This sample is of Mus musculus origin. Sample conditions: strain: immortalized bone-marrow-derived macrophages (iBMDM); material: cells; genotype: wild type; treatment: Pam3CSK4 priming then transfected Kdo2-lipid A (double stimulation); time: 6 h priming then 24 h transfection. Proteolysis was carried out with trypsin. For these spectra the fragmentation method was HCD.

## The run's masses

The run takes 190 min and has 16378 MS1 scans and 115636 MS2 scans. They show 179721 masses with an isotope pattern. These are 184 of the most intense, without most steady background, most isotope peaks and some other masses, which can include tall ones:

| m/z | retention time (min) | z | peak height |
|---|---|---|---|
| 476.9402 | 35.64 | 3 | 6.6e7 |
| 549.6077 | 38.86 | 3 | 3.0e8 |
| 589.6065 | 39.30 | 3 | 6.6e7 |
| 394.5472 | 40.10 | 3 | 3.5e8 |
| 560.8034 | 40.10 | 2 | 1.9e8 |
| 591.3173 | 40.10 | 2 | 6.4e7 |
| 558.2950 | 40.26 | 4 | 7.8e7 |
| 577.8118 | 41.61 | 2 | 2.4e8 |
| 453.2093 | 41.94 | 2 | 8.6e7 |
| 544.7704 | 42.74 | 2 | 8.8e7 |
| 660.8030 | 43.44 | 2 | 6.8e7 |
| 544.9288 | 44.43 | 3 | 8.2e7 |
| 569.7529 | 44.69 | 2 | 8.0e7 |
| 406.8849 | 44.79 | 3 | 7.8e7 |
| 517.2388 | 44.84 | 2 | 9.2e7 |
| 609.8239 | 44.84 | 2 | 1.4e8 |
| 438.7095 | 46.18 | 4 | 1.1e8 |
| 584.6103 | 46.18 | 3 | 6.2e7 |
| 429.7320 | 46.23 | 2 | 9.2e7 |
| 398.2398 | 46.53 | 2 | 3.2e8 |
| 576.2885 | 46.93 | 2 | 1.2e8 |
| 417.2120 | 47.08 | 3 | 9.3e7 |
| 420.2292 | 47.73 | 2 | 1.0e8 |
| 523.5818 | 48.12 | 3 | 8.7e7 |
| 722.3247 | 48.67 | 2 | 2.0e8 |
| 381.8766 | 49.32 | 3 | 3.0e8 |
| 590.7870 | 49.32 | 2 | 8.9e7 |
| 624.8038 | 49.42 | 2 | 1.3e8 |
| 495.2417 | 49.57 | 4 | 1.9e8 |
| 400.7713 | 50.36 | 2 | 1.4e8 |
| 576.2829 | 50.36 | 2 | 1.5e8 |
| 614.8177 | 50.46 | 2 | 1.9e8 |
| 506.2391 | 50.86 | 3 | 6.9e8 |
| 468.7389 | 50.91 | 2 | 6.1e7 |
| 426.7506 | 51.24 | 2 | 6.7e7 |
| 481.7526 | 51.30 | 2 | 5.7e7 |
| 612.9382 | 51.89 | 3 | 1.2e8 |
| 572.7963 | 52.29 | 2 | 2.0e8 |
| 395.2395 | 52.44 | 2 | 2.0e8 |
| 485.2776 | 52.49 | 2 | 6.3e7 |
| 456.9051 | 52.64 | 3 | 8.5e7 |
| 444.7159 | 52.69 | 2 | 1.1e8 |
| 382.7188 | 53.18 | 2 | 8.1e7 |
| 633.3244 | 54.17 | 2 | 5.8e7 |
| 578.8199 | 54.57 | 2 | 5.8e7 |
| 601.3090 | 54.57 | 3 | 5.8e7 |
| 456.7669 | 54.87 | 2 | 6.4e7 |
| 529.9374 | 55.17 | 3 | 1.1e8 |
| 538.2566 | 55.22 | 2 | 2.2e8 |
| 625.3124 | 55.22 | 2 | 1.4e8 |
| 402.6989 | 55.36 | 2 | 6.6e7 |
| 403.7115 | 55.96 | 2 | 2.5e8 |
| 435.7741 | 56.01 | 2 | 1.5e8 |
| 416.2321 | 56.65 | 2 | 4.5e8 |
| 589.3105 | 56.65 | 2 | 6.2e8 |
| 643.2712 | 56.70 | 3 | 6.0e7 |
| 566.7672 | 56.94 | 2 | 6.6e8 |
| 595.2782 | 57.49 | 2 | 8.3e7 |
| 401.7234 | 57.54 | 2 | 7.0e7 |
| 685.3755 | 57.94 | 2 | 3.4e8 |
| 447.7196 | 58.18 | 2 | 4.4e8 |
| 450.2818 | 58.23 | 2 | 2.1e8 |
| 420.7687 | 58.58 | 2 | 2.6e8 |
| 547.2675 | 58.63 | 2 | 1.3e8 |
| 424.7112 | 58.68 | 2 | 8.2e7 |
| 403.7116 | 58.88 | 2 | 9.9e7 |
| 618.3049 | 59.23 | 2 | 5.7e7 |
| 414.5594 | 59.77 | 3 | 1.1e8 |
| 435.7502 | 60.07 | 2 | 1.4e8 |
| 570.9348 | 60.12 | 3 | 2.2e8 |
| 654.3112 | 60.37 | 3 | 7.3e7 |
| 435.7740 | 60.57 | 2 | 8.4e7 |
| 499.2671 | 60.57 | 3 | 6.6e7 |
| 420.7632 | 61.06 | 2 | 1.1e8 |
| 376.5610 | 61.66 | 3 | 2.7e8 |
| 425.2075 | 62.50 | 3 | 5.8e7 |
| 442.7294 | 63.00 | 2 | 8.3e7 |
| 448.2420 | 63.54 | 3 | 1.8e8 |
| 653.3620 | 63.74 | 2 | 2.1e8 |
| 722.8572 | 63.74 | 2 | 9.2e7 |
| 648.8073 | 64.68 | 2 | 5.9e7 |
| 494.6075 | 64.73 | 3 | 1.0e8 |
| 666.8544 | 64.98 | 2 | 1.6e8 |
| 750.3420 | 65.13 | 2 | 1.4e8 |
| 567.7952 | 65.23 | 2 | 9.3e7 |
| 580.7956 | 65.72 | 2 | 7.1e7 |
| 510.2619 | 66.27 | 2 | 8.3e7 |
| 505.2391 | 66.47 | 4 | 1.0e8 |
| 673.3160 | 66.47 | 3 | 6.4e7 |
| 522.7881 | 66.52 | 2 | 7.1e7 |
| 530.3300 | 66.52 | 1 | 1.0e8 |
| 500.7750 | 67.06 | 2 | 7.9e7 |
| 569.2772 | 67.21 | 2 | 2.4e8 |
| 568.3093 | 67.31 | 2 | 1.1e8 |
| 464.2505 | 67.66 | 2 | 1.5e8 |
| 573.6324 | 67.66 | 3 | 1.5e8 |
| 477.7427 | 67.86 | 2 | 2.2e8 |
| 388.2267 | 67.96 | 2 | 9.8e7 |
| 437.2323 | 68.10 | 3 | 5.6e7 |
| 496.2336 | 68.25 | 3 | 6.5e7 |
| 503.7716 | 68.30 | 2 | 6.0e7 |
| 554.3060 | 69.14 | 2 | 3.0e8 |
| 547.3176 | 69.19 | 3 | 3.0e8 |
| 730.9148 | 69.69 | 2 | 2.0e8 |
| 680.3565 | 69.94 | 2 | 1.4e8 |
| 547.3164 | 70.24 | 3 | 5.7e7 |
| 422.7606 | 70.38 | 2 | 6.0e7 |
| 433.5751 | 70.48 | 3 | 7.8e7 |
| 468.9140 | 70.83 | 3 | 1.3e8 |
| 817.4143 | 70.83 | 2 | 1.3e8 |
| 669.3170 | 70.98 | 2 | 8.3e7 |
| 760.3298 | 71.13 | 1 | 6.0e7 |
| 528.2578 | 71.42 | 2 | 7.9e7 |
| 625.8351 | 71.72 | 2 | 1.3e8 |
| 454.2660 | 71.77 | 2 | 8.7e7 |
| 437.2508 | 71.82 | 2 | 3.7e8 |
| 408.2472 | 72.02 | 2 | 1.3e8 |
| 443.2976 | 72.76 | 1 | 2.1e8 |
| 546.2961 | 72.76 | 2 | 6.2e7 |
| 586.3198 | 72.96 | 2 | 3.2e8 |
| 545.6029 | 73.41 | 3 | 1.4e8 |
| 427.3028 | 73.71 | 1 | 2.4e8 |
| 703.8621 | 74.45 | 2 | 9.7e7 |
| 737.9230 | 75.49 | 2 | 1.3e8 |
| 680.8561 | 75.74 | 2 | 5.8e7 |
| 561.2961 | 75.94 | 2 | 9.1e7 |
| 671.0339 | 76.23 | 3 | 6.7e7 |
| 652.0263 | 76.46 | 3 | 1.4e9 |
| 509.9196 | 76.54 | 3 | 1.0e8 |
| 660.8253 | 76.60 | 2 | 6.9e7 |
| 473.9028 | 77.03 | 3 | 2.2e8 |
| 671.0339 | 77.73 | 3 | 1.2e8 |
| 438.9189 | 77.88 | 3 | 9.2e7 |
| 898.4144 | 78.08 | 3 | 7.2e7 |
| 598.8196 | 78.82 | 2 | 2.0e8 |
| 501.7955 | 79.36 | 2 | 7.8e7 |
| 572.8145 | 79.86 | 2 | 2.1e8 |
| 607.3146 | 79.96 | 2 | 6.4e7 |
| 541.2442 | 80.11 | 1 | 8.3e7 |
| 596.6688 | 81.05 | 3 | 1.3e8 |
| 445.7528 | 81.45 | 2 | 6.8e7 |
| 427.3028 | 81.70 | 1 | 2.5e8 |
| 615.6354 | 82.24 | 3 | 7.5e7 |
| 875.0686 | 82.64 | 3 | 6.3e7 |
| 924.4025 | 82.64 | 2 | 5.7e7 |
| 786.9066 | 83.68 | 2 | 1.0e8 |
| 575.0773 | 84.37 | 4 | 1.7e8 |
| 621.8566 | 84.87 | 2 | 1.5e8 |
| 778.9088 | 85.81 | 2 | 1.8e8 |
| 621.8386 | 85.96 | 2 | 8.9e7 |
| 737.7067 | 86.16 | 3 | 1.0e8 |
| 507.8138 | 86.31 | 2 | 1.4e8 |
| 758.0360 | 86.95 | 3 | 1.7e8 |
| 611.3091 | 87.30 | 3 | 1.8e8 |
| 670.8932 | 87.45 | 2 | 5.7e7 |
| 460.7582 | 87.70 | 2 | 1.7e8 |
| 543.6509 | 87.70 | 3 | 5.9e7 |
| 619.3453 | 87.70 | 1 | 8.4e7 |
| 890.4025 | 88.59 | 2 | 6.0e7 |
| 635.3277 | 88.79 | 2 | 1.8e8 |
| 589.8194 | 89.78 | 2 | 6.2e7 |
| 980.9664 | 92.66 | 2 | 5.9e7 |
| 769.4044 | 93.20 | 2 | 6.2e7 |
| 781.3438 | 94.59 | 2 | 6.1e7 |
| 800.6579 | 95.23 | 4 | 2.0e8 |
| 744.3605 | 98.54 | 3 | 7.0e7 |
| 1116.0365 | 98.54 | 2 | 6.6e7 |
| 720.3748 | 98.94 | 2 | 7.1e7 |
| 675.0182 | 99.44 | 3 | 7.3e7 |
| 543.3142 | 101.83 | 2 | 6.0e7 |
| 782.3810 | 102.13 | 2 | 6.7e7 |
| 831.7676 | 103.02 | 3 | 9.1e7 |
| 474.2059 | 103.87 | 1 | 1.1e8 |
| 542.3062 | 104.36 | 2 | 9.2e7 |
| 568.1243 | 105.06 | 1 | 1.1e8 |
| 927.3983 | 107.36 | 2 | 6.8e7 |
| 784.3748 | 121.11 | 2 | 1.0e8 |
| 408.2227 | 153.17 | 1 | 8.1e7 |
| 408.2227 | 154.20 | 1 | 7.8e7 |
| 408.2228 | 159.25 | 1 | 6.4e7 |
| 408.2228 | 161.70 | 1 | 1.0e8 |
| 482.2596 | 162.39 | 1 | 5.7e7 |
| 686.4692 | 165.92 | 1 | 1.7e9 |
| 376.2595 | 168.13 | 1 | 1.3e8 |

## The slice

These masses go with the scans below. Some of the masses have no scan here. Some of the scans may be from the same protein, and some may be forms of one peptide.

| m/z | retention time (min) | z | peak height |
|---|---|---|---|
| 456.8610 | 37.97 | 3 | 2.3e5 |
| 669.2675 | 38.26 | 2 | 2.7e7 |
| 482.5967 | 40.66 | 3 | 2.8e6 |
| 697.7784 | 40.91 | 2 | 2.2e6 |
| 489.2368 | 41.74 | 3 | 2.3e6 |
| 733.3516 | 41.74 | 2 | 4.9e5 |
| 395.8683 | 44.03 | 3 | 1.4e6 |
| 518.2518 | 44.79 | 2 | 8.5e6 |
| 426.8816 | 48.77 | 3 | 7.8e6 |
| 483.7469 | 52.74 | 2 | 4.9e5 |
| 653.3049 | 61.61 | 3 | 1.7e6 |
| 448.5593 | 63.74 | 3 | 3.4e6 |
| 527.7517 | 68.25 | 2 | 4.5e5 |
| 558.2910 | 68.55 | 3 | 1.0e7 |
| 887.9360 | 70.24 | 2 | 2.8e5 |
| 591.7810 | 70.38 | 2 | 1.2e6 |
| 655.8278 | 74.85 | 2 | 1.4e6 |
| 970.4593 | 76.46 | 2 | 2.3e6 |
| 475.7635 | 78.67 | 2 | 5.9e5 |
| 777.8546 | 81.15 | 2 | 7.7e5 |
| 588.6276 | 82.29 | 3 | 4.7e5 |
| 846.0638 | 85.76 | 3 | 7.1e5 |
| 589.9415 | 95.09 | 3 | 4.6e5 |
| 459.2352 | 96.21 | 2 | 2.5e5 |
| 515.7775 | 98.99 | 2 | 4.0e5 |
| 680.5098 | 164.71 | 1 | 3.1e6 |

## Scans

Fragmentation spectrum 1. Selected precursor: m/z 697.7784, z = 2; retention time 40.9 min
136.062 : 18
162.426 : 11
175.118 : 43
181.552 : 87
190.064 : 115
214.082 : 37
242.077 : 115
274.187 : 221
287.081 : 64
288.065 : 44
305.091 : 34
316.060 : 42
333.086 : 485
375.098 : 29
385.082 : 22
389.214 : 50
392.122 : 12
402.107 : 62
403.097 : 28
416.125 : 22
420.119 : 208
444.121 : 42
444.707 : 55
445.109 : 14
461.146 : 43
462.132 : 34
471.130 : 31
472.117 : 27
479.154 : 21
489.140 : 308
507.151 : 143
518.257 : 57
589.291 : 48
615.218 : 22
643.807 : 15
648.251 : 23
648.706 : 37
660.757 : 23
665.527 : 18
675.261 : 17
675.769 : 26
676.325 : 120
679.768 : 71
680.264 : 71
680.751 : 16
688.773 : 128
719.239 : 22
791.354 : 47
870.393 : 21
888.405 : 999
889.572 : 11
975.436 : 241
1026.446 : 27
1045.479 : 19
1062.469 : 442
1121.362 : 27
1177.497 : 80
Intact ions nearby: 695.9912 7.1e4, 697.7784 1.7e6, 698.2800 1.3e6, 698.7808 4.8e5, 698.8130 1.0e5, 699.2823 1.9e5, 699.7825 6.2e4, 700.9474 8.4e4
Proposed peptide: (cam)-C(cam)DSSPDSAEDVR
Confidence in the match: 90%
Lower-ranked matches: none
From: Alpha-2-HS-glycoprotein (AHSG, P12763, Bos taurus), a common contaminant
Assignments: 175.12 = y1 | 190.06 = a1 | 274.19 = y2 | 305.09 = a2 | 333.09 = b2 | 389.21 = y3 | 392.12 = a3 | 402.11 = b3-H2O | 420.12 = b3 | 444.71 = y8++ | 479.15 = a4 | 489.14 = b4-H2O | 507.15 = b4 | 518.26 = y4 | 589.29 = y5 | 676.33 = y6 | 688.77 = parent-H2O++ | 791.35 = y7 | 870.39 = y8-H2O | 888.41 = y8 | 975.44 = y9 | 1062.47 = y10 | 1121.36 = b10 | 1177.50 = y11

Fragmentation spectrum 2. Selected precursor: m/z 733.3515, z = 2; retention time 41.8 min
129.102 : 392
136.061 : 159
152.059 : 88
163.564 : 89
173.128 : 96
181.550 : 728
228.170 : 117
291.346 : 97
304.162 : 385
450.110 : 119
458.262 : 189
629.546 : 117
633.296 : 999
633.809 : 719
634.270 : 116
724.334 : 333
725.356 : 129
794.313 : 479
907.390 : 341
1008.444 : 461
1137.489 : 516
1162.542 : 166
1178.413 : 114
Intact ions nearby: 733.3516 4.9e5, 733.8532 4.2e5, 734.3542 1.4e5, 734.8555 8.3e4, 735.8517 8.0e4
Proposed peptide: SIKETIC(cam)SQDER
Confidence in the match: 99%
Lower-ranked matches: none
From: Coronin-1C (Coro1c, Q9WUM4)
Assignments: 173.13 = a2 | 304.16 = y2 | 458.26 = b4 | 633.30 = y10++ | 794.31 = y6 | 907.39 = y7 | 1008.44 = y8 | 1137.49 = y9 | 1162.54 = b10

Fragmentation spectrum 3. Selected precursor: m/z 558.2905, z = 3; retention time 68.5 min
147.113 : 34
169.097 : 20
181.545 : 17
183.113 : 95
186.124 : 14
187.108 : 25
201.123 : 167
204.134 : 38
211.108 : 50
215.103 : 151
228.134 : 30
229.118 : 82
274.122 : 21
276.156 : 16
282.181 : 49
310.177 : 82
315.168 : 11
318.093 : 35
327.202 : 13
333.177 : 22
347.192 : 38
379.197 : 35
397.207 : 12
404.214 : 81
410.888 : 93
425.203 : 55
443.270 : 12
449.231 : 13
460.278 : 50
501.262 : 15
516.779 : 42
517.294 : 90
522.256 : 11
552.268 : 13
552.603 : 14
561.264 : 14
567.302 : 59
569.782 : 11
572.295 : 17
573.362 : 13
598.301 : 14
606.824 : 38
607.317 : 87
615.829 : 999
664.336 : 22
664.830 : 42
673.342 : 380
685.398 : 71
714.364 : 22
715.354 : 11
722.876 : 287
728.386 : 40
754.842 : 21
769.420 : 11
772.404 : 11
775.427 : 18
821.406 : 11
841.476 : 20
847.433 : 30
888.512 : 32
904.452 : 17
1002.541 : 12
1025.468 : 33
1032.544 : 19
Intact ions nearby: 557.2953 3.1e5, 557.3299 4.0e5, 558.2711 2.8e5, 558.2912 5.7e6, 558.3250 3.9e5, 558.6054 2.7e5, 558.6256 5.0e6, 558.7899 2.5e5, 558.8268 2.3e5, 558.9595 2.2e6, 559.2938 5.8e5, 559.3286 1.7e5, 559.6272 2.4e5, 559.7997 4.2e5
Proposed peptide: EVVDPTKC(cam)NLLAEK(cam)
Confidence in the match: 70%
Lower-ranked matches: none
From: Alpha-2-HS-glycoprotein (AHSG, P12763, Bos taurus), a common contaminant, if the peptide is right
Assignments: 186.12 = y1-H2O | 187.11 = y1-NH3 | 201.12 = a2 | 204.13 = y1 | 211.11 = b2-H2O | 215.10 = int. VD | 228.13 = int. NL | 229.12 = b2 | 310.18 = b3-H2O | 315.17 = y2-H2O | 327.20 = int. PTK | 333.18 = y2 | 404.21 = y3 | 425.20 = b4-H2O | 449.23 = y11+++ | 516.78 = y8++ | 517.29 = y4 | 522.26 = b5-H2O | 567.30 = y9++ | 569.78 = b10-H2O++ | 606.82 = y10-H2O++ | 607.32 = y10-NH3++ | 615.83 = y10++ | 664.34 = y11-H2O++ | 664.83 = y11-NH3++ | 673.34 = y11++ | 714.36 = y12-NH3++ | 722.88 = y12++ | 772.40 = y13++ | 904.45 = y7 | 1025.47 = b9-H2O | 1032.54 = y8

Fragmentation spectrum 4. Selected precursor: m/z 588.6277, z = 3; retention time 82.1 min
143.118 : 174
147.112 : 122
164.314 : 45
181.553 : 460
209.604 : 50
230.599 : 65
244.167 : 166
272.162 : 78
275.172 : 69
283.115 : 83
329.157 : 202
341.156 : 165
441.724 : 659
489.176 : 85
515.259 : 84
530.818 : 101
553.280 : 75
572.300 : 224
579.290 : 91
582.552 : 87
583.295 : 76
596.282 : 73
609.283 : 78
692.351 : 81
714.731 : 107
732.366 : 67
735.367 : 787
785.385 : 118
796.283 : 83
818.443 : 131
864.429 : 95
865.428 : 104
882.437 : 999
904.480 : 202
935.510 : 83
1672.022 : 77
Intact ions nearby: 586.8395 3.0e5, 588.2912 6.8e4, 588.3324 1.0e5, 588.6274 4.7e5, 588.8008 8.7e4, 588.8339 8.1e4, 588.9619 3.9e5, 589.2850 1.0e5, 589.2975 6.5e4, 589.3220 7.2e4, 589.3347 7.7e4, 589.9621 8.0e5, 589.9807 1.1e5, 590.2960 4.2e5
Proposed peptide: KGDITGYFPSM(ox)YLQK
Confidence in the match: 99%
Lower-ranked matches: none
From: Neutrophil cytosol factor 1 (Ncf1, Q09014)
Assignments: 147.11 = y1 | 272.16 = int. ITG | 275.17 = y2 | 441.72 = b8++ | 515.26 = y8++ | 572.30 = b6 | 732.37 = y12++ | 735.37 = b7 | 785.39 = y6 | 818.44 = y7-CH4SO | 864.43 = b8-H2O | 865.43 = b8-H2O iso1 | 882.44 = b8

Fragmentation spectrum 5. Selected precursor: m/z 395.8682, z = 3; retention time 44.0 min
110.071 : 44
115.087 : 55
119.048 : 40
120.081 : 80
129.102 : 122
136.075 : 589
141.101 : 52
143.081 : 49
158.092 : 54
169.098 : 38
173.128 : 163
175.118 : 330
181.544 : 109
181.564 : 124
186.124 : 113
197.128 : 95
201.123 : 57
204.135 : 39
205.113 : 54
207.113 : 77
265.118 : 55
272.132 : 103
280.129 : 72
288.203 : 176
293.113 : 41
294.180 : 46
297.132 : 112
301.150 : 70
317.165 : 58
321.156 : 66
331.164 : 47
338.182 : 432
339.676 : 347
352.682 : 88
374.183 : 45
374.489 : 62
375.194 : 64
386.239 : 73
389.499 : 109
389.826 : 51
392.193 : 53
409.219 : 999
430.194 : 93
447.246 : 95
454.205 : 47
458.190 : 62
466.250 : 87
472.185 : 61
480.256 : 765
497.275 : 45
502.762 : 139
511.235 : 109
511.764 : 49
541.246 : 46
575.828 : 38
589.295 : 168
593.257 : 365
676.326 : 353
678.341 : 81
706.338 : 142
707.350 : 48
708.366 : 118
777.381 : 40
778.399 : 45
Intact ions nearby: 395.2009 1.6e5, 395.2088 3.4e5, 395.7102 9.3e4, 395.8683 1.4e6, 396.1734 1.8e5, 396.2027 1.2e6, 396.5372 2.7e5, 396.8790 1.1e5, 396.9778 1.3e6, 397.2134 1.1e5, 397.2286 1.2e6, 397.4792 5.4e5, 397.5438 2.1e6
Proposed peptide: YEK(cam)DIAAYR
Confidence in the match: 70%
Lower-ranked matches: none
From: High mobility group protein B1 (Hmgb1, P63158) (or a close relative), if the peptide is right
Assignments: 115.09 = int. AA-CO | 136.08 = imm(Y) | 143.08 = int. AA | 158.09 = y1-NH3 | 175.12 = y1 | 205.11 = y3++ | 265.12 = a2 | 293.11 = b2 | 297.13 = b4++ | 301.15 = int. K(cam)D | 321.16 = y2-NH3 | 338.18 = y2 | 392.19 = y3-NH3 | 409.22 = y3 | 430.19 = int. EK(cam)D | 447.25 = y7++ | 480.26 = y4 | 502.76 = y8-H2O++ | 511.76 = y8++ | 593.26 = b4 | 678.34 = a5 | 706.34 = b5 | 708.37 = y6 | 777.38 = b6

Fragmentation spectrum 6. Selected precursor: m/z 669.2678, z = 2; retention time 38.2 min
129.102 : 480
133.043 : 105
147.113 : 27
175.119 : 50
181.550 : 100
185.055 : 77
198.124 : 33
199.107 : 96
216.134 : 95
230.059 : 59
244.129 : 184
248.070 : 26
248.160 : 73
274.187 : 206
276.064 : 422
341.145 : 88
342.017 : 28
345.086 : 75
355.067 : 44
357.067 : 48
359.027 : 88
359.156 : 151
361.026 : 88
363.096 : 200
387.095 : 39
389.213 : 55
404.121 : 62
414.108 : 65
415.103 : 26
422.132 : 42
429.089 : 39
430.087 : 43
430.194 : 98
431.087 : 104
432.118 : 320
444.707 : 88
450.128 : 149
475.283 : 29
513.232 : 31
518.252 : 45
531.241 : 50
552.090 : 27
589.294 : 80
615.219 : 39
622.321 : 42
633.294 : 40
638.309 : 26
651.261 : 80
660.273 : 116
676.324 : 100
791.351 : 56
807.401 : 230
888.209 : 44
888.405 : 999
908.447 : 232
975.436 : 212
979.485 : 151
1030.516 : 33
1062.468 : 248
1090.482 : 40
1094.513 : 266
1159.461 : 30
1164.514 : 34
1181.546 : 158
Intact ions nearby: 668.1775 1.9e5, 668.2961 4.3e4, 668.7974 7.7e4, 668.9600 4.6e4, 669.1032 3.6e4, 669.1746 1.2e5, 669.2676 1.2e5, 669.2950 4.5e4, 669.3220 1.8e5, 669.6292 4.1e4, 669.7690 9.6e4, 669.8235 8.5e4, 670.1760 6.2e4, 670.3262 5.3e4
Compared with scan 1, the neutral mass is about 57.02 Da lighter. Recurring here: that scan's y4, y5, y6, y7, y8, y8++, y9 and y10. Moved by the same mass: that scan's b2 to 276.06, b3 to 363.10, b4 to 450.13.
Proposed peptide: C(cam)DSSPDSAEDVR
Confidence in the match: 99%
Lower-ranked matches: none
From: Alpha-2-HS-glycoprotein (AHSG, P12763, Bos taurus), a common contaminant
Assignments: 133.04 = a1 | 175.12 = y1 | 248.07 = a2 | 274.19 = y2 | 276.06 = b2 | 345.09 = b3-H2O | 363.10 = b3 | 389.21 = y3 | 422.13 = a4 | 432.12 = b4-H2O | 444.71 = y8++ | 450.13 = b4 | 518.25 = y4 | 589.29 = y5 | 676.32 = y6 | 791.35 = y7 | 888.41 = y8 | 975.44 = y9 | 1062.47 = y10

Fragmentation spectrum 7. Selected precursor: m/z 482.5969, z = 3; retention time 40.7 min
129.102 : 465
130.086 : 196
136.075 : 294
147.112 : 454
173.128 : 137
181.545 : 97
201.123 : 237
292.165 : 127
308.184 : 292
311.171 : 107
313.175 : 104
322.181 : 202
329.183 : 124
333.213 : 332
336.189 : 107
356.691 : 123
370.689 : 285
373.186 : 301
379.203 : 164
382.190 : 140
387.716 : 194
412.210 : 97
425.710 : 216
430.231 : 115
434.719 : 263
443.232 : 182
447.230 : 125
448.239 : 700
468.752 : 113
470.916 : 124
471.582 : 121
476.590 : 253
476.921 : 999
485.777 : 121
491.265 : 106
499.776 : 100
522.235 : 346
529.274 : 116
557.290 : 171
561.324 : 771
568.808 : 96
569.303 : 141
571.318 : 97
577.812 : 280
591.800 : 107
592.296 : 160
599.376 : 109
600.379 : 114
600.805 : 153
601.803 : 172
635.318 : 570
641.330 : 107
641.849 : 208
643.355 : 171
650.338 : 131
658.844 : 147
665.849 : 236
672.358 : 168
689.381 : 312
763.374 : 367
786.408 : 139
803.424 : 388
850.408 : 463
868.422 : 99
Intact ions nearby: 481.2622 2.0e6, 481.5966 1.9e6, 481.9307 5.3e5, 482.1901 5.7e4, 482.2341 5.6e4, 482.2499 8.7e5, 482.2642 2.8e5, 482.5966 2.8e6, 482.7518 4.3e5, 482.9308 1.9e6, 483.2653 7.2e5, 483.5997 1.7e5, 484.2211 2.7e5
Proposed peptide: YKHTLNQIDSVK
Confidence in the match: 99%
Lower-ranked matches: none
From: Alpha-2-HS-glycoprotein (AHSG, P12763, Bos taurus), a common contaminant
Assignments: 129.10 = y1-H2O | 130.09 = y1-NH3 | 136.08 = imm(Y) | 147.11 = y1 | 292.17 = b2 | 311.17 = int. TLN-H2O | 313.18 = b5-H2O++ | 322.18 = b5++ | 329.18 = int. TLN | 333.21 = y3 | 336.19 = y6-H2O++ | 370.69 = b6-NH3++ | 379.20 = b6++ | 430.23 = y4-H2O | 434.72 = b7-NH3++ | 443.23 = b7++ | 448.24 = y4 | 476.59 = parent-H2O+++ | 476.92 = parent-NH3+++ | 491.27 = b8-NH3++ | 499.78 = b8++ | 557.29 = b9++ | 561.32 = y5 | 568.81 = y10-H2O++ | 569.30 = y10-NH3++ | 577.81 = y10++ | 591.80 = b10-H2O++ | 600.81 = b10++ | 641.33 = b11-H2O++ | 643.36 = b5 | 650.34 = b11++ | 672.36 = y6-NH3 | 689.38 = y6 | 803.42 = y7 | 868.42 = b7-NH3

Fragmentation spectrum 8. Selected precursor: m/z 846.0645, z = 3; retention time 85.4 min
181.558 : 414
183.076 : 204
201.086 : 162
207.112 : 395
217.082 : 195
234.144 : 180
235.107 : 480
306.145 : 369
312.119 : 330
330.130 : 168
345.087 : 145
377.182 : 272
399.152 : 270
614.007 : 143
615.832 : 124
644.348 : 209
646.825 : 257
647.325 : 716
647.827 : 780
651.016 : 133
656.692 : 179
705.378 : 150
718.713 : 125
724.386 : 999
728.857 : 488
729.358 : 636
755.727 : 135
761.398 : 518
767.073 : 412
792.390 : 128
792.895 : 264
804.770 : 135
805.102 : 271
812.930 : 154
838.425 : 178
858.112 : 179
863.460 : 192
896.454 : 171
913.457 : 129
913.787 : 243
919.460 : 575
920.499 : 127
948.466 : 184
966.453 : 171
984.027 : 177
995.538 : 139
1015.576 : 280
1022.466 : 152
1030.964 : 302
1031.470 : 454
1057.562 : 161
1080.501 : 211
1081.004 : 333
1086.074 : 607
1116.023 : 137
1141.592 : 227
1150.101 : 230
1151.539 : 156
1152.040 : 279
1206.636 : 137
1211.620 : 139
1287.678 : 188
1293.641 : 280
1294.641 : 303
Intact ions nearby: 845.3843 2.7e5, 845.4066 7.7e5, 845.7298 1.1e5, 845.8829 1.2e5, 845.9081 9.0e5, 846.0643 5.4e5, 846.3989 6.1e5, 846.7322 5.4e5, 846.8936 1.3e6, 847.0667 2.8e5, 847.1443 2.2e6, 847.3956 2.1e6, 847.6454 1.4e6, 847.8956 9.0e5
Proposed peptide: AYAAVEEDEM(ox)SLSEGEAIEVIHK
Confidence in the match: 90%
Lower-ranked matches: none
From: Neutrophil cytosol factor 1 (Ncf1, Q09014)
Assignments: 207.11 = a2 | 235.11 = b2 | 306.15 = b3 | 377.18 = b4 | 966.45 = y17++ | 995.54 = y9 | 1022.47 = y18-NH3++ | 1030.96 = y18++ | 1031.47 = y18++ iso1 | 1080.50 = y19++ | 1081.00 = y19++ iso1 | 1116.02 = y20++ | 1151.54 = y21++ | 1152.04 = y21++ iso1 | 1211.62 = y11

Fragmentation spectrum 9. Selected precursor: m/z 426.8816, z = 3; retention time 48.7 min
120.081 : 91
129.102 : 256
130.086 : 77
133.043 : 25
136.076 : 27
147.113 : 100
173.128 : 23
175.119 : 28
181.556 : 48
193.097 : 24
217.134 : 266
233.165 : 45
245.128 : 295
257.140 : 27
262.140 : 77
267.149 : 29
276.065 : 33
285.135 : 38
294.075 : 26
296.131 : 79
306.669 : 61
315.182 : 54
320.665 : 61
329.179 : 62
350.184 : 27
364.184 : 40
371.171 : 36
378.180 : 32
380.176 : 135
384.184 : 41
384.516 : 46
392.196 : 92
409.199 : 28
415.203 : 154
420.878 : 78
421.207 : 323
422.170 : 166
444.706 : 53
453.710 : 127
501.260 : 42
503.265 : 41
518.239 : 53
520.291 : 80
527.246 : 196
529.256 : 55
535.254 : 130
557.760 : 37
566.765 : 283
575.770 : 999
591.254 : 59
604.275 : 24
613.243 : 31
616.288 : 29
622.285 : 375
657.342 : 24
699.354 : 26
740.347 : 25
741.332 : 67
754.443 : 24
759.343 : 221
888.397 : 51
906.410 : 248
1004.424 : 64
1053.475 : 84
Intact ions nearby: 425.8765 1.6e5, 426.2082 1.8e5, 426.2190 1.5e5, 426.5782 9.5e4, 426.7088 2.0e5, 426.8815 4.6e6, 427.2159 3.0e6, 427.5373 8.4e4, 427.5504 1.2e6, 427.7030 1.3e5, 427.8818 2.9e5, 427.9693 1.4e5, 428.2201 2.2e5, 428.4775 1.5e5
Proposed peptide: KPFFHSLC(cam)DK
Confidence in the match: 99%
Lower-ranked matches: none
From: Thioredoxin (Txn, P10639)
Assignments: 120.08 = imm(F) | 129.10 = y1-H2O | 130.09 = y1-NH3 | 133.04 = imm(C(cam)) | 147.11 = y1 | 217.13 = int. PF-CO | 245.13 = int. PF | 257.14 = int. FH-CO | 262.14 = y2 | 276.07 = int. C(cam)D | 285.14 = int. FH | 320.67 = b5-NH3++ | 329.18 = b5++ | 364.18 = b6-NH3++ | 371.17 = y6-H2O++ | 380.18 = y6++ | 384.18 = y9+++ | 384.52 = y9+++ iso1 | 392.20 = int. PFF | 420.88 = parent-H2O+++ | 421.21 = parent-NH3+++ | 422.17 = y3 | 444.71 = y7-H2O++ | 453.71 = y7++ | 503.27 = b4-NH3 | 518.24 = y8-H2O++ | 520.29 = b4 | 527.25 = y8++ | 529.26 = int. PFFH | 535.25 = y4 | 557.76 = b9-H2O++ | 566.77 = b9++ | 575.77 = y9++ | 604.28 = y5-H2O | 616.29 = int. PFFHS | 622.29 = y5 | 741.33 = y6-H2O | 759.34 = y6 | 888.40 = y7-H2O | 906.41 = y7 | 1053.48 = y8

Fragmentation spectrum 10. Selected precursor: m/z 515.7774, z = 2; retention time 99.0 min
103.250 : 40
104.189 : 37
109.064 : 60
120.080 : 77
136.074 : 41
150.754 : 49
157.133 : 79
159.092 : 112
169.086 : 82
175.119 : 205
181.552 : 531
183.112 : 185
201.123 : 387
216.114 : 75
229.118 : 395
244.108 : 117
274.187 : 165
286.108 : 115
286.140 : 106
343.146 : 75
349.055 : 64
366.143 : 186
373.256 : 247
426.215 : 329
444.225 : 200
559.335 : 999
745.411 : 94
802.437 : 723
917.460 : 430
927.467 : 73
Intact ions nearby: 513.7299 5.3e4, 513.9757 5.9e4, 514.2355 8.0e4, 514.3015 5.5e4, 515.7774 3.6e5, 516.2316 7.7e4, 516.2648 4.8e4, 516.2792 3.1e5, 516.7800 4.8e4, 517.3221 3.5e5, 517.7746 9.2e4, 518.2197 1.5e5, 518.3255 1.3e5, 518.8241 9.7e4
Proposed peptide: LDGWWVVR
Confidence in the match: 99%
Lower-ranked matches: none
From: Neutrophil cytosol factor 1 (Ncf1, Q09014)
Assignments: 159.09 = imm(W) | 175.12 = y1 | 201.12 = a2 | 216.11 = int. GW-CO | 229.12 = b2 | 244.11 = int. GW | 274.19 = y2 | 286.14 = b3 | 373.26 = y3 | 559.34 = y4 | 745.41 = y5 | 802.44 = y6 | 917.46 = y7

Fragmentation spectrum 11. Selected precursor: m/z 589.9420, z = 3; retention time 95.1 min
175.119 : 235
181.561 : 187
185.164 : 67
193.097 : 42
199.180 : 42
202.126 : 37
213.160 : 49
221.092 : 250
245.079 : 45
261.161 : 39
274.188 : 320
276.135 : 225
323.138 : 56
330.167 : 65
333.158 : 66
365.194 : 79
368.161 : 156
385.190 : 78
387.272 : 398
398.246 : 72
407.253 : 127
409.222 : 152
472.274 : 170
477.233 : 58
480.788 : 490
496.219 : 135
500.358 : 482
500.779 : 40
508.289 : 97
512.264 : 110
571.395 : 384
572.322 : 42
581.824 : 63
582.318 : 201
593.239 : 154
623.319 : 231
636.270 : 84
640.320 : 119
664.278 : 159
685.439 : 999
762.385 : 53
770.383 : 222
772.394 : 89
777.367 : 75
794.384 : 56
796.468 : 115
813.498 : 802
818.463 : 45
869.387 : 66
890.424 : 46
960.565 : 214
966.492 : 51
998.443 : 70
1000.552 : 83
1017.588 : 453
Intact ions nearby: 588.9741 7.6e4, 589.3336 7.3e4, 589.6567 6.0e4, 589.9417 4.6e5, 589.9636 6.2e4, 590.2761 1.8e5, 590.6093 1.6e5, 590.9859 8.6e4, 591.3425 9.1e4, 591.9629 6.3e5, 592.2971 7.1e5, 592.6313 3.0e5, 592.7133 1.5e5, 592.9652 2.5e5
Proposed peptide: HNIFQNDEFDVFSR
Confidence in the match: 90%
Lower-ranked matches: none
From: Activating signal cointegrator 1 complex subunit 2 (Ascc2, Q91WR3)
Assignments: 175.12 = y1 | 365.19 = b3 | 409.22 = y3 | 508.29 = y4 | 512.26 = b4 | 623.32 = y5 | 640.32 = b5 | 770.38 = y6 | 869.39 = b7 | 998.44 = b8

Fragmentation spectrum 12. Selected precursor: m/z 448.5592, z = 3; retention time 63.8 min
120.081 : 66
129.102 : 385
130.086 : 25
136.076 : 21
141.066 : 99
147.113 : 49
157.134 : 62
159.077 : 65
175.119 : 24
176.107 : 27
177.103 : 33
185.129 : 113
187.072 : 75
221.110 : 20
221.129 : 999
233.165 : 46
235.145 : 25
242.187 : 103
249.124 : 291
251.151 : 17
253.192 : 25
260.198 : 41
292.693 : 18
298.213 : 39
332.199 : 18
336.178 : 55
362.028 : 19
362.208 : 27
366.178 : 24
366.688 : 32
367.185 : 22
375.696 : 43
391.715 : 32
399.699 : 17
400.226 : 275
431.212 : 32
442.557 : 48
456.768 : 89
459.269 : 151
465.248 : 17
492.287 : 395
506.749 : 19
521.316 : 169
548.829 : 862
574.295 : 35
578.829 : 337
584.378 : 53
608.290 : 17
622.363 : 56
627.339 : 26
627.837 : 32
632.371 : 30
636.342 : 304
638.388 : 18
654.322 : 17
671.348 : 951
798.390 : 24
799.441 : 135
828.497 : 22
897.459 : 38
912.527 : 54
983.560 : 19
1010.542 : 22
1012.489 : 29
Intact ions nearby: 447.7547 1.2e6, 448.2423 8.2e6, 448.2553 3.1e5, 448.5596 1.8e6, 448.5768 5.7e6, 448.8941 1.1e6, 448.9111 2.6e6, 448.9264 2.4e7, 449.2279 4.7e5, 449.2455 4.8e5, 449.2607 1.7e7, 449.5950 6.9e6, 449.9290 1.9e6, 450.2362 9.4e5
Proposed peptide: no confident match

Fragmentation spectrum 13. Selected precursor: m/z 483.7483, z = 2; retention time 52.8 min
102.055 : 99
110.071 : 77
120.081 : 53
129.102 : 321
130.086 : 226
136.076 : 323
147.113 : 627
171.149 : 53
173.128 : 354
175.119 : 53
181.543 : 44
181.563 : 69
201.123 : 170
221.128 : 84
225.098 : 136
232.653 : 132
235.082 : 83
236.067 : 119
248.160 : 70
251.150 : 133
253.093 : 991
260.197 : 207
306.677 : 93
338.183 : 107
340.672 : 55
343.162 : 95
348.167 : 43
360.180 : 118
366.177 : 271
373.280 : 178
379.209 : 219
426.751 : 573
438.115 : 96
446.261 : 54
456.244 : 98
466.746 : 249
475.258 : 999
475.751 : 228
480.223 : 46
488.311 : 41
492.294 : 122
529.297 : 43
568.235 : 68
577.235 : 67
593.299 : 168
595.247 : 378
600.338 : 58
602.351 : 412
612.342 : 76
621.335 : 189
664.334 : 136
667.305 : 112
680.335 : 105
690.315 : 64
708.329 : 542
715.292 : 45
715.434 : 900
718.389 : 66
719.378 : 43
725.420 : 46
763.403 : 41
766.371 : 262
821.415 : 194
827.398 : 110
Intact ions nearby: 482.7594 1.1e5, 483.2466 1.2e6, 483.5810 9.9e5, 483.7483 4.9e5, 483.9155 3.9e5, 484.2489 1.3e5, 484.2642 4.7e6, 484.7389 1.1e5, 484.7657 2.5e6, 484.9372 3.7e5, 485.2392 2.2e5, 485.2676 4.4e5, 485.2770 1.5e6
Proposed peptide: TVVVDDYR
Confidence in the match: 90%
Lower-ranked matches: none
From: WD repeat-containing protein 55 (Wdr55, Q9CX97)
Assignments: 136.08 = imm(Y) | 173.13 = a2 | 175.12 = y1 | 201.12 = b2 | 338.18 = y2 | 568.24 = y4 | 667.31 = y5 | 766.37 = y6
Probably co-isolated: DHINDIIK (2+), giving 147.11 = y1 | 253.09 = b2 | 260.20 = y2 | 366.18 = b3 | 373.28 = y3 | 480.22 = b4 | 595.25 = b5 | 602.35 = y5 | 708.33 = b6 | 715.43 = y6 | 821.42 = b7

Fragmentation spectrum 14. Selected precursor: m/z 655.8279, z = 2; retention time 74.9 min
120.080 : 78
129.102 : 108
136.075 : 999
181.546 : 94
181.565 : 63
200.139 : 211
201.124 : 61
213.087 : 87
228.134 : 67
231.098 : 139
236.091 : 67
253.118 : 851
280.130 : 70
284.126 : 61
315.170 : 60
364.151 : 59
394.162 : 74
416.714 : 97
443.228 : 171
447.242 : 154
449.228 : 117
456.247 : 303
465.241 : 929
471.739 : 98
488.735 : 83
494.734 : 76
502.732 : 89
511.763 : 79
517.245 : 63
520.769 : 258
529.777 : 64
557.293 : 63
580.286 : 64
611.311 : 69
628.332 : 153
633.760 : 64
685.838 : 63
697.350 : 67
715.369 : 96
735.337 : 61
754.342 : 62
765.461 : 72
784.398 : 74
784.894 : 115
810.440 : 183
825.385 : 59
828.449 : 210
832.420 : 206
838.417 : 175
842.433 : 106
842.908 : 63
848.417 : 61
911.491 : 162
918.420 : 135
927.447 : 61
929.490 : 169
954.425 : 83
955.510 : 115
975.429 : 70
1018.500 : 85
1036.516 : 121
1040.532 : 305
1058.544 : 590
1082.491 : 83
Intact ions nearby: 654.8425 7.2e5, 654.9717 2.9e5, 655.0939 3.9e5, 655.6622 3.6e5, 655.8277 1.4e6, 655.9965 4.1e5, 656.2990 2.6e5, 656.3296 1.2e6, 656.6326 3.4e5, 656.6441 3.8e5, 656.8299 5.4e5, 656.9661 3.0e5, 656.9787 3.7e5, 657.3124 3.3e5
Proposed peptide: EK(cam)LEASITEYA
Confidence in the match: 45%
Lower-ranked matches: E(cam)KLEASITEYA, probability 20%
Positional isomers that this scan does not fully resolve.
From: Thioredoxin (Txn, P10639), if the peptide is right
Assignments (first sequence): 136.08 = imm(Y) | 201.12 = int. SI | 213.09 = int. TE-H2O | 231.10 = int. TE | 253.12 = y2 | 315.17 = b2 | 364.15 = y3-H2O | 394.16 = int. TEY | 456.25 = b8-H2O++ | 520.77 = b9-H2O++ | 529.78 = b9++ | 557.29 = b4 | 611.31 = b10++ | 628.33 = b5 | 697.35 = b6-H2O | 715.37 = b6 | 810.44 = b7-H2O | 828.45 = b7 | 911.49 = b8-H2O | 929.49 = b8 | 1040.53 = b9-H2O | 1058.54 = b9

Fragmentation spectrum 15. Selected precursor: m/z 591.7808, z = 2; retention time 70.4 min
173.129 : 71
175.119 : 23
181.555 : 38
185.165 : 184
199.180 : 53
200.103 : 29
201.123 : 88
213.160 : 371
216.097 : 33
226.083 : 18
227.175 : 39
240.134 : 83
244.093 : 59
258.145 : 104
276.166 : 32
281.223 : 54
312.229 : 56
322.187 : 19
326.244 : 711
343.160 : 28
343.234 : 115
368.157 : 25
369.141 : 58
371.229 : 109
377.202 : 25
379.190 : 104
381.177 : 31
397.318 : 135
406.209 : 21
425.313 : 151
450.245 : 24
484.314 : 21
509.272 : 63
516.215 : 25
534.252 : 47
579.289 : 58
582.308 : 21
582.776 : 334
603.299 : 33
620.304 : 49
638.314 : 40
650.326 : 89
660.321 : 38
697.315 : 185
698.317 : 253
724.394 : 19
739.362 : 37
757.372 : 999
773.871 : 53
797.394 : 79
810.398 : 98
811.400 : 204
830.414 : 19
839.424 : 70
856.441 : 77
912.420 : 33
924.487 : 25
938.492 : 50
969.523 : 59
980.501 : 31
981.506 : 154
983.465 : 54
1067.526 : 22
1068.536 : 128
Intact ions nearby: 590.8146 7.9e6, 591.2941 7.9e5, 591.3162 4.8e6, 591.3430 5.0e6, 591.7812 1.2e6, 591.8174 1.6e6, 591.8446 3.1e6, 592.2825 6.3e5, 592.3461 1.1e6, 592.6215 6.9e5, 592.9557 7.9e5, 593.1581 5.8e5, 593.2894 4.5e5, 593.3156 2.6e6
Proposed peptide: QAADFAEQFR
Confidence in the match: 90%
Lower-ranked matches: none
From: CDKN2AIP N-terminal-like protein (Cdkn2aipnl, Q9D211)
Assignments: 175.12 = y1 | 200.10 = b2 | 322.19 = y2 | 368.16 = b4-H2O | 369.14 = b4-NH3 | 450.25 = y3 | 579.29 = y4 | 582.78 = parent-H2O++ | 650.33 = y5 | 797.39 = y6 | 912.42 = y7 | 983.47 = y8
Probably co-isolated: ISGLIYEETR (2+), giving 201.12 = b2 | 258.15 = b3 | 276.17 = y2 | 371.23 = b4 | 484.31 = b5 | 534.25 = y4 | 697.32 = y5 | 810.40 = y6 | 980.50 = y8

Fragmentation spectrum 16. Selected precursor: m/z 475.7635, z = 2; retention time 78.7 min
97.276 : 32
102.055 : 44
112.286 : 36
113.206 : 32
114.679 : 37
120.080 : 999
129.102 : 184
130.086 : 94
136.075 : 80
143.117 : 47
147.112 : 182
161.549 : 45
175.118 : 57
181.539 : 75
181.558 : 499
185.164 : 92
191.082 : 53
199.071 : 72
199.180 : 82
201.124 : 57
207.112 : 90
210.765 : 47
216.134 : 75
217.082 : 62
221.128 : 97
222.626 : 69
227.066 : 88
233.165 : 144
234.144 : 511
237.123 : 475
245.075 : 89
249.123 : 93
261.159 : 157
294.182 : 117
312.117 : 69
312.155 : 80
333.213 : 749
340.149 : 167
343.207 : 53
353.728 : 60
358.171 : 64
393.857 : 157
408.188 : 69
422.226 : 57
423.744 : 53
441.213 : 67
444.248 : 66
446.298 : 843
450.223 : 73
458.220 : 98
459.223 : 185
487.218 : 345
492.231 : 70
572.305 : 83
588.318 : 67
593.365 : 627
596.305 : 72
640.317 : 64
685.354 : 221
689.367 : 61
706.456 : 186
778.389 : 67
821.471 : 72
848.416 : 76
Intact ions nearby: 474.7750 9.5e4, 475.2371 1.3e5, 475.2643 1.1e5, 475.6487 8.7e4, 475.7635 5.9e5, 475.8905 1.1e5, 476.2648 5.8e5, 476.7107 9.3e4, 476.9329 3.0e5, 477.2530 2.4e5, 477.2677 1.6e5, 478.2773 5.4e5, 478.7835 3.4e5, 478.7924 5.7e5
Proposed peptide: EDLFIVSK
Confidence in the match: 99%
Lower-ranked matches: none
From: Aldose reductase-related protein 2 (Akr1b8, P45377) (or a close relative)
Assignments: 102.06 = a1 | 120.08 = imm(F) | 129.10 = y1-H2O | 130.09 = y1-NH3 | 147.11 = y1 | 216.13 = y2-H2O | 217.08 = a2 | 227.07 = b2-H2O | 233.17 = int. LF-CO | 234.14 = y2 | 245.08 = b2 | 261.16 = int. LF | 333.21 = y3 | 340.15 = b3-H2O | 353.73 = y6++ | 446.30 = y4 | 487.22 = b4-H2O | 593.37 = y5 | 706.46 = y6 | 821.47 = y7

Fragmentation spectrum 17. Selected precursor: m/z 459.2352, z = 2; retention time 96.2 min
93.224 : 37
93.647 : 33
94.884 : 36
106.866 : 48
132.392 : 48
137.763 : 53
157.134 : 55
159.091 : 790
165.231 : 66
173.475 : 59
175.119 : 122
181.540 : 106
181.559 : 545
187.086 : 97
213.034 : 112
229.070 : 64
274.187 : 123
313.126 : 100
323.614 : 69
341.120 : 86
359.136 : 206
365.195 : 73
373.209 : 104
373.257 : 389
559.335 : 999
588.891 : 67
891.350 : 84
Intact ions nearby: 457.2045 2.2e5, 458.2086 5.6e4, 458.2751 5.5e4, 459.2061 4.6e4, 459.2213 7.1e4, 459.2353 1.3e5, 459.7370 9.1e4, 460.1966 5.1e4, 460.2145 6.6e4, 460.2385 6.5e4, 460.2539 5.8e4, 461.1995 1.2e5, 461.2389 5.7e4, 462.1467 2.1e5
Against scan 10, the neutral mass is about 113.08 Da lighter. Shared peaks include that scan's y1, y2, y3 and y4.
Proposed peptide: DGWWVVR
Confidence in the match: 99%
Lower-ranked matches: none
From: Neutrophil cytosol factor 1 (Ncf1, Q09014)
Assignments: 159.09 = imm(W) | 175.12 = y1 | 274.19 = y2 | 359.14 = b3 | 373.21 = y5++ | 373.26 = y3 | 559.34 = y4

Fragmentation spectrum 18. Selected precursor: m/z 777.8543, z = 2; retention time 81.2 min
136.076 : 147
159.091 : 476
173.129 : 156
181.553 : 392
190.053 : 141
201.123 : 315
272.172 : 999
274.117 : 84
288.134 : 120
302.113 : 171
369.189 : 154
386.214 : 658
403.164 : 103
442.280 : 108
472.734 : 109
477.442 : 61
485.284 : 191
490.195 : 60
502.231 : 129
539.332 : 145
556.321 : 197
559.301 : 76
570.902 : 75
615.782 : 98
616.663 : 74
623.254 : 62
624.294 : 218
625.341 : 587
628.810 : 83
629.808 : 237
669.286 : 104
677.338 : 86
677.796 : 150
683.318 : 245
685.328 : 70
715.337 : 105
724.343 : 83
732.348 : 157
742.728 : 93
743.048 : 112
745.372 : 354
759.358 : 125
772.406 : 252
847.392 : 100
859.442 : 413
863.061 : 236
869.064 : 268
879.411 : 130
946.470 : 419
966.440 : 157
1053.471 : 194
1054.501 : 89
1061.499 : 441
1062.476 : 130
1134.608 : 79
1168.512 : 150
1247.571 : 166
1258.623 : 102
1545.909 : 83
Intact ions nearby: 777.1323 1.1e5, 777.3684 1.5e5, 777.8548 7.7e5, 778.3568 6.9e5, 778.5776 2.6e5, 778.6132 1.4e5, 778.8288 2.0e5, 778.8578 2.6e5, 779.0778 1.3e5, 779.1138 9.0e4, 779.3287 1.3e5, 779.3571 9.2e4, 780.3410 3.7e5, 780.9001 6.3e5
Proposed peptide: none found

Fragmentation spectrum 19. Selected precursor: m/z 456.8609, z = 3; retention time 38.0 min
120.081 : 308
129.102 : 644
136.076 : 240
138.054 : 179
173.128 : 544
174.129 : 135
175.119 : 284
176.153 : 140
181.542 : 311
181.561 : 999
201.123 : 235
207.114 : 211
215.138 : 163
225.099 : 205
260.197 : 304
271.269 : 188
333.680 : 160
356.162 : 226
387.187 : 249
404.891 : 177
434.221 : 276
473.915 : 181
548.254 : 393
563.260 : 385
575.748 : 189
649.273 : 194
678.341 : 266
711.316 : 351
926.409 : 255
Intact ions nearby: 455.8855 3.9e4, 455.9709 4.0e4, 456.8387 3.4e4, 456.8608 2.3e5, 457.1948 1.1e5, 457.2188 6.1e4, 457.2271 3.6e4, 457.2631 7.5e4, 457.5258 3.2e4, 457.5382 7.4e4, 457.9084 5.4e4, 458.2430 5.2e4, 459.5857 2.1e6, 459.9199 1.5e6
Proposed peptide: AM(ox)SHFSEEC(cam)VR
Confidence in the match: 99%
Lower-ranked matches: none
From: Serine/threonine-protein kinase TBK1 (Tbk1, Q9WUN2)
Assignments: 120.08 = imm(F) | 175.12 = y1 | 434.22 = y3 | 563.26 = y4 | 575.75 = y9++ | 649.27 = y10++ | 926.41 = y7

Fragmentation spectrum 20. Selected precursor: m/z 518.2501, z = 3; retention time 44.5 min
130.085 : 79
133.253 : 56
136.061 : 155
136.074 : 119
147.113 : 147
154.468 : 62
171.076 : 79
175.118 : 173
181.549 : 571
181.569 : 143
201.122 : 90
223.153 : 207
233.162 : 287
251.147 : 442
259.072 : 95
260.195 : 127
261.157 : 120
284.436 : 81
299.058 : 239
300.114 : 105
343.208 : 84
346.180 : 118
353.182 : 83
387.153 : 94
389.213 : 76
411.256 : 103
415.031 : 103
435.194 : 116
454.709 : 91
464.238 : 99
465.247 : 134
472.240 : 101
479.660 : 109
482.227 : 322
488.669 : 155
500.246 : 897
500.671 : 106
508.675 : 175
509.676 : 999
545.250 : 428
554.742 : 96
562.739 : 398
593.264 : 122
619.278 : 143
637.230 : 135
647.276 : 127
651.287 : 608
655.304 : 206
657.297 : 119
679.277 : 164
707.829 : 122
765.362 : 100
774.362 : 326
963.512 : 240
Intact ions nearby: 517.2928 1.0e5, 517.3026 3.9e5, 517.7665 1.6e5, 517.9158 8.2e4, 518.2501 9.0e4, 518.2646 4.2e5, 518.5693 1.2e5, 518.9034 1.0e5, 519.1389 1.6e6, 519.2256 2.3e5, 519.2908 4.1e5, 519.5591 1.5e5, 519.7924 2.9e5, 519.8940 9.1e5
Proposed peptide: HLPDYRDPPDGGGR via the M+1 peak
Confidence in the match: 90%
Lower-ranked matches: none
From: CDKN2AIP N-terminal-like protein (Cdkn2aipnl, Q9D211)
Assignments: 136.07 = imm(Y) | 175.12 = y1 | 223.15 = a2 | 251.15 = b2 | 346.18 = y4 | 435.19 = int. DYR | 454.71 = y9-H2O++ | 545.25 = y10++ | 651.29 = y12++ | 655.30 = y7 | 707.83 = y13++ | 765.36 = b6-NH3

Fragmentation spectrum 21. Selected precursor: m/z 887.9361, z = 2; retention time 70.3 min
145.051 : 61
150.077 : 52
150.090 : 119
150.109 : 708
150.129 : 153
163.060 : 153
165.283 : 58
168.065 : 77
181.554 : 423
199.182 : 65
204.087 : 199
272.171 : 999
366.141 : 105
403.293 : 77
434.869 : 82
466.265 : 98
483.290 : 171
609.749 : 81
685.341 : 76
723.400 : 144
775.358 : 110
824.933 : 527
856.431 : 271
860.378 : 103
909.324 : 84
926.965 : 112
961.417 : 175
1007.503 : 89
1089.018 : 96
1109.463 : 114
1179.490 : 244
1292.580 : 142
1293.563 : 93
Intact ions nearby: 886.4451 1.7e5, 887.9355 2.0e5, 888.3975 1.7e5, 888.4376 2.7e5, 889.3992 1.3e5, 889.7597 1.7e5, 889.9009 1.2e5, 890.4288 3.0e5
Proposed peptide: LLQQLAM(ox)TGTEEGDPR
Confidence in the match: 90%
Lower-ranked matches: none
From: GTPase-activating protein and VPS9 domain-containing protein 1 (Gapvd1, Q6PAR5)
Assignments: 199.18 = a2 | 272.17 = y2 | 466.27 = b4-NH3 | 483.29 = b4 | 860.38 = y8 | 961.42 = y9 | 1179.49 = y11 | 1292.58 = y12

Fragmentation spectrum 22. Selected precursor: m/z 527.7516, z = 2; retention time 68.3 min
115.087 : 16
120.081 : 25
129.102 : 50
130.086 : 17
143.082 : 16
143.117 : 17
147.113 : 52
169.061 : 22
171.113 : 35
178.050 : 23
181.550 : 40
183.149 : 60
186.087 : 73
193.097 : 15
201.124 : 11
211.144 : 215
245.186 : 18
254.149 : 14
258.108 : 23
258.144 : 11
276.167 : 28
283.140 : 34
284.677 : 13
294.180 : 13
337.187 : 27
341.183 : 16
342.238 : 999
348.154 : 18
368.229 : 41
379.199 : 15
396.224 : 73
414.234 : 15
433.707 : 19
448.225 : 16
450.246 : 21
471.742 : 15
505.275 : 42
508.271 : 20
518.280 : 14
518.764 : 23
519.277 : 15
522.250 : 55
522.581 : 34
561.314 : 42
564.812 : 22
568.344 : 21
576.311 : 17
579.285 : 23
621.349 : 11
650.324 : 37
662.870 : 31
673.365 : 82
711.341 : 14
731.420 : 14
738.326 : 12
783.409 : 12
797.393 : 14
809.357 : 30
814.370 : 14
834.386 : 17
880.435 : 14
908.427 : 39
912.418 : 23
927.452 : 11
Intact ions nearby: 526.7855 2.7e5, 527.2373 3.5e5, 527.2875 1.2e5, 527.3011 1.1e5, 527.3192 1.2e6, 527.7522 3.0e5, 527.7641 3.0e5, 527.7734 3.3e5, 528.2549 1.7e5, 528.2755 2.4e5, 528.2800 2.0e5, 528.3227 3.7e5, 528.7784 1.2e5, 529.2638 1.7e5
Against scan 15, this peptide measures about 128.06 Da lighter. The peaks in common include scan 15's y3, y4, y5, y6 and y7.
Proposed peptide: AADFAEQFR
Confidence in the match: 75%
Lower-ranked matches: none
From: CDKN2AIP N-terminal-like protein (Cdkn2aipnl, Q9D211), if the peptide is right
Assignments: 115.09 = a2 | 120.08 = imm(F) | 143.08 = b2 | 258.11 = b3 | 450.25 = y3 | 579.29 = y4 | 650.32 = y5 | 797.39 = y6 | 912.42 = y7

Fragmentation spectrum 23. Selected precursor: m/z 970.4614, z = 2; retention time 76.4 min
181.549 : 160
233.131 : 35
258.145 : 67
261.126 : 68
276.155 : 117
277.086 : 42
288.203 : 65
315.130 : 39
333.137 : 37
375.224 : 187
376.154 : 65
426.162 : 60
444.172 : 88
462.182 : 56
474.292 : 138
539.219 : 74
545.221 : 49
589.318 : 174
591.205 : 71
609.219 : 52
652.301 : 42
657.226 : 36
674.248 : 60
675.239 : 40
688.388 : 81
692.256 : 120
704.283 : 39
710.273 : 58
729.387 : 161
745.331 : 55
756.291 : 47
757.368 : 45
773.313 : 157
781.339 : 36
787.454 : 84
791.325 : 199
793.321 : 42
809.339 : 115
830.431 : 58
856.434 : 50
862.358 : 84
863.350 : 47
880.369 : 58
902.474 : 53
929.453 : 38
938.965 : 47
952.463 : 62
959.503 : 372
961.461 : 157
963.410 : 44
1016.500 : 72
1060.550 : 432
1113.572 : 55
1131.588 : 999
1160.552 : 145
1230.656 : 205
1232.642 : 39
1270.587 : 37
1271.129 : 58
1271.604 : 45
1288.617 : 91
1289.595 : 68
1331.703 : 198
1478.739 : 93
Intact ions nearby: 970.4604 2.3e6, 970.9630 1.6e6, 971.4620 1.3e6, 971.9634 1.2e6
Proposed peptide: SSGTEM(ox)TVATGDVVDVVEK
Confidence in the match: 99%
Lower-ranked matches: none
From: Neutrophil cytosol factor 1 (Ncf1, Q09014)
Assignments: 258.15 = y2-H2O | 276.16 = y2 | 277.09 = int. EM(ox) | 315.13 = b4-H2O | 333.14 = b4 | 375.22 = y3 | 444.17 = b5-H2O | 462.18 = b5 | 474.29 = y4 | 545.22 = b6-CH4SO | 589.32 = y5 | 591.21 = b6-H2O | 609.22 = b6 | 688.39 = y6 | 692.26 = b7-H2O | 745.33 = b8-CH4SO | 781.34 = a8 | 787.45 = y7 | 791.33 = b8-H2O | 809.34 = b8 | 862.36 = b9-H2O | 880.37 = b9 | 902.47 = y8 | 959.50 = y9 | 961.46 = parent-H2O++ | 963.41 = b10-H2O | 1060.55 = y10 | 1113.57 = y11-H2O | 1131.59 = y11 | 1230.66 = y12 | 1331.70 = y13 | 1478.74 = y14

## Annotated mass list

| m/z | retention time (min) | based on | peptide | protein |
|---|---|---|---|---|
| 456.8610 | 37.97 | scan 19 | AM(ox)SHFSEEC(cam)VR | Tbk1 |
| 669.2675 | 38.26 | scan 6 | C(cam)DSSPDSAEDVR | AHSG of Bos taurus, a contaminant |
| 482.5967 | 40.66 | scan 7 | YKHTLNQIDSVK | AHSG of Bos taurus, a contaminant |
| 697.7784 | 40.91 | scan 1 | (cam)-C(cam)DSSPDSAEDVR | AHSG of Bos taurus, a contaminant |
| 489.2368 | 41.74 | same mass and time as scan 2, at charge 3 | SIKETIC(cam)SQDER | Coro1c |
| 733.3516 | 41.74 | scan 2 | SIKETIC(cam)SQDER | Coro1c |
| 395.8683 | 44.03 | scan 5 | YEK(cam)DIAAYR (uncertain) | Hmgb1 (or a close relative), if the peptide is right |
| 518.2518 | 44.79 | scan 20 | HLPDYRDPPDGGGR via the M+1 peak | Cdkn2aipnl |
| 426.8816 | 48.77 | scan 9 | KPFFHSLC(cam)DK | Txn |
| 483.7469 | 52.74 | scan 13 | TVVVDDYR | Wdr55 |
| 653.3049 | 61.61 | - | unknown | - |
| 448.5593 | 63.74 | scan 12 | unknown | - |
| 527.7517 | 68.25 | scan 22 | AADFAEQFR (uncertain) | Cdkn2aipnl, if the peptide is right |
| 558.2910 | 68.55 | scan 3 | EVVDPTKC(cam)NLLAEK(cam) (uncertain) | AHSG of Bos taurus, a contaminant, if the peptide is right |
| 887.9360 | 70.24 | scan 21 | LLQQLAM(ox)TGTEEGDPR | Gapvd1 |
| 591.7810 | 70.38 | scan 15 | QAADFAEQFR | Cdkn2aipnl |
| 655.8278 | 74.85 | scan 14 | EK(cam)LEASITEYA (only a guess) | Txn, if the peptide is right |
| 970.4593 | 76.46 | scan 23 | SSGTEM(ox)TVATGDVVDVVEK | Ncf1 |
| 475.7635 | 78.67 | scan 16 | EDLFIVSK | Akr1b8 (or a close relative) |
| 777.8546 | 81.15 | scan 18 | unknown | - |
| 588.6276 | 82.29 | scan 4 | KGDITGYFPSM(ox)YLQK | Ncf1 |
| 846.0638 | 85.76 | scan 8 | AYAAVEEDEM(ox)SLSEGEAIEVIHK | Ncf1 |
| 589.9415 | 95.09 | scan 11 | HNIFQNDEFDVFSR | Ascc2 |
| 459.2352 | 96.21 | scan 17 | DGWWVVR | Ncf1 |
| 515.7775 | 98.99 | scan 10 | LDGWWVVR | Ncf1 |
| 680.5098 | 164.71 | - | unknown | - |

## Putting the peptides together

- Scans 1, 6 and 7: 2 peptides of Alpha-2-HS-glycoprotein (AHSG, P12763, Bos taurus), a common contaminant. These scans cover residues 56-67 and 132-143 of its 359 residues. Scan 3 may belong here too.
- Scans 4, 8, 10, 17 and 23: 5 peptides of Neutrophil cytosol factor 1 (Ncf1, Q09014). These scans cover residues 170-188, 236-258 and 260-282 of its 390 residues.
- Scans 15 and 20: 2 peptides of CDKN2AIP N-terminal-like protein (Cdkn2aipnl, Q9D211). These scans cover residues 19-28 and 47-60 of its 116 residues. Scan 22 may belong here too.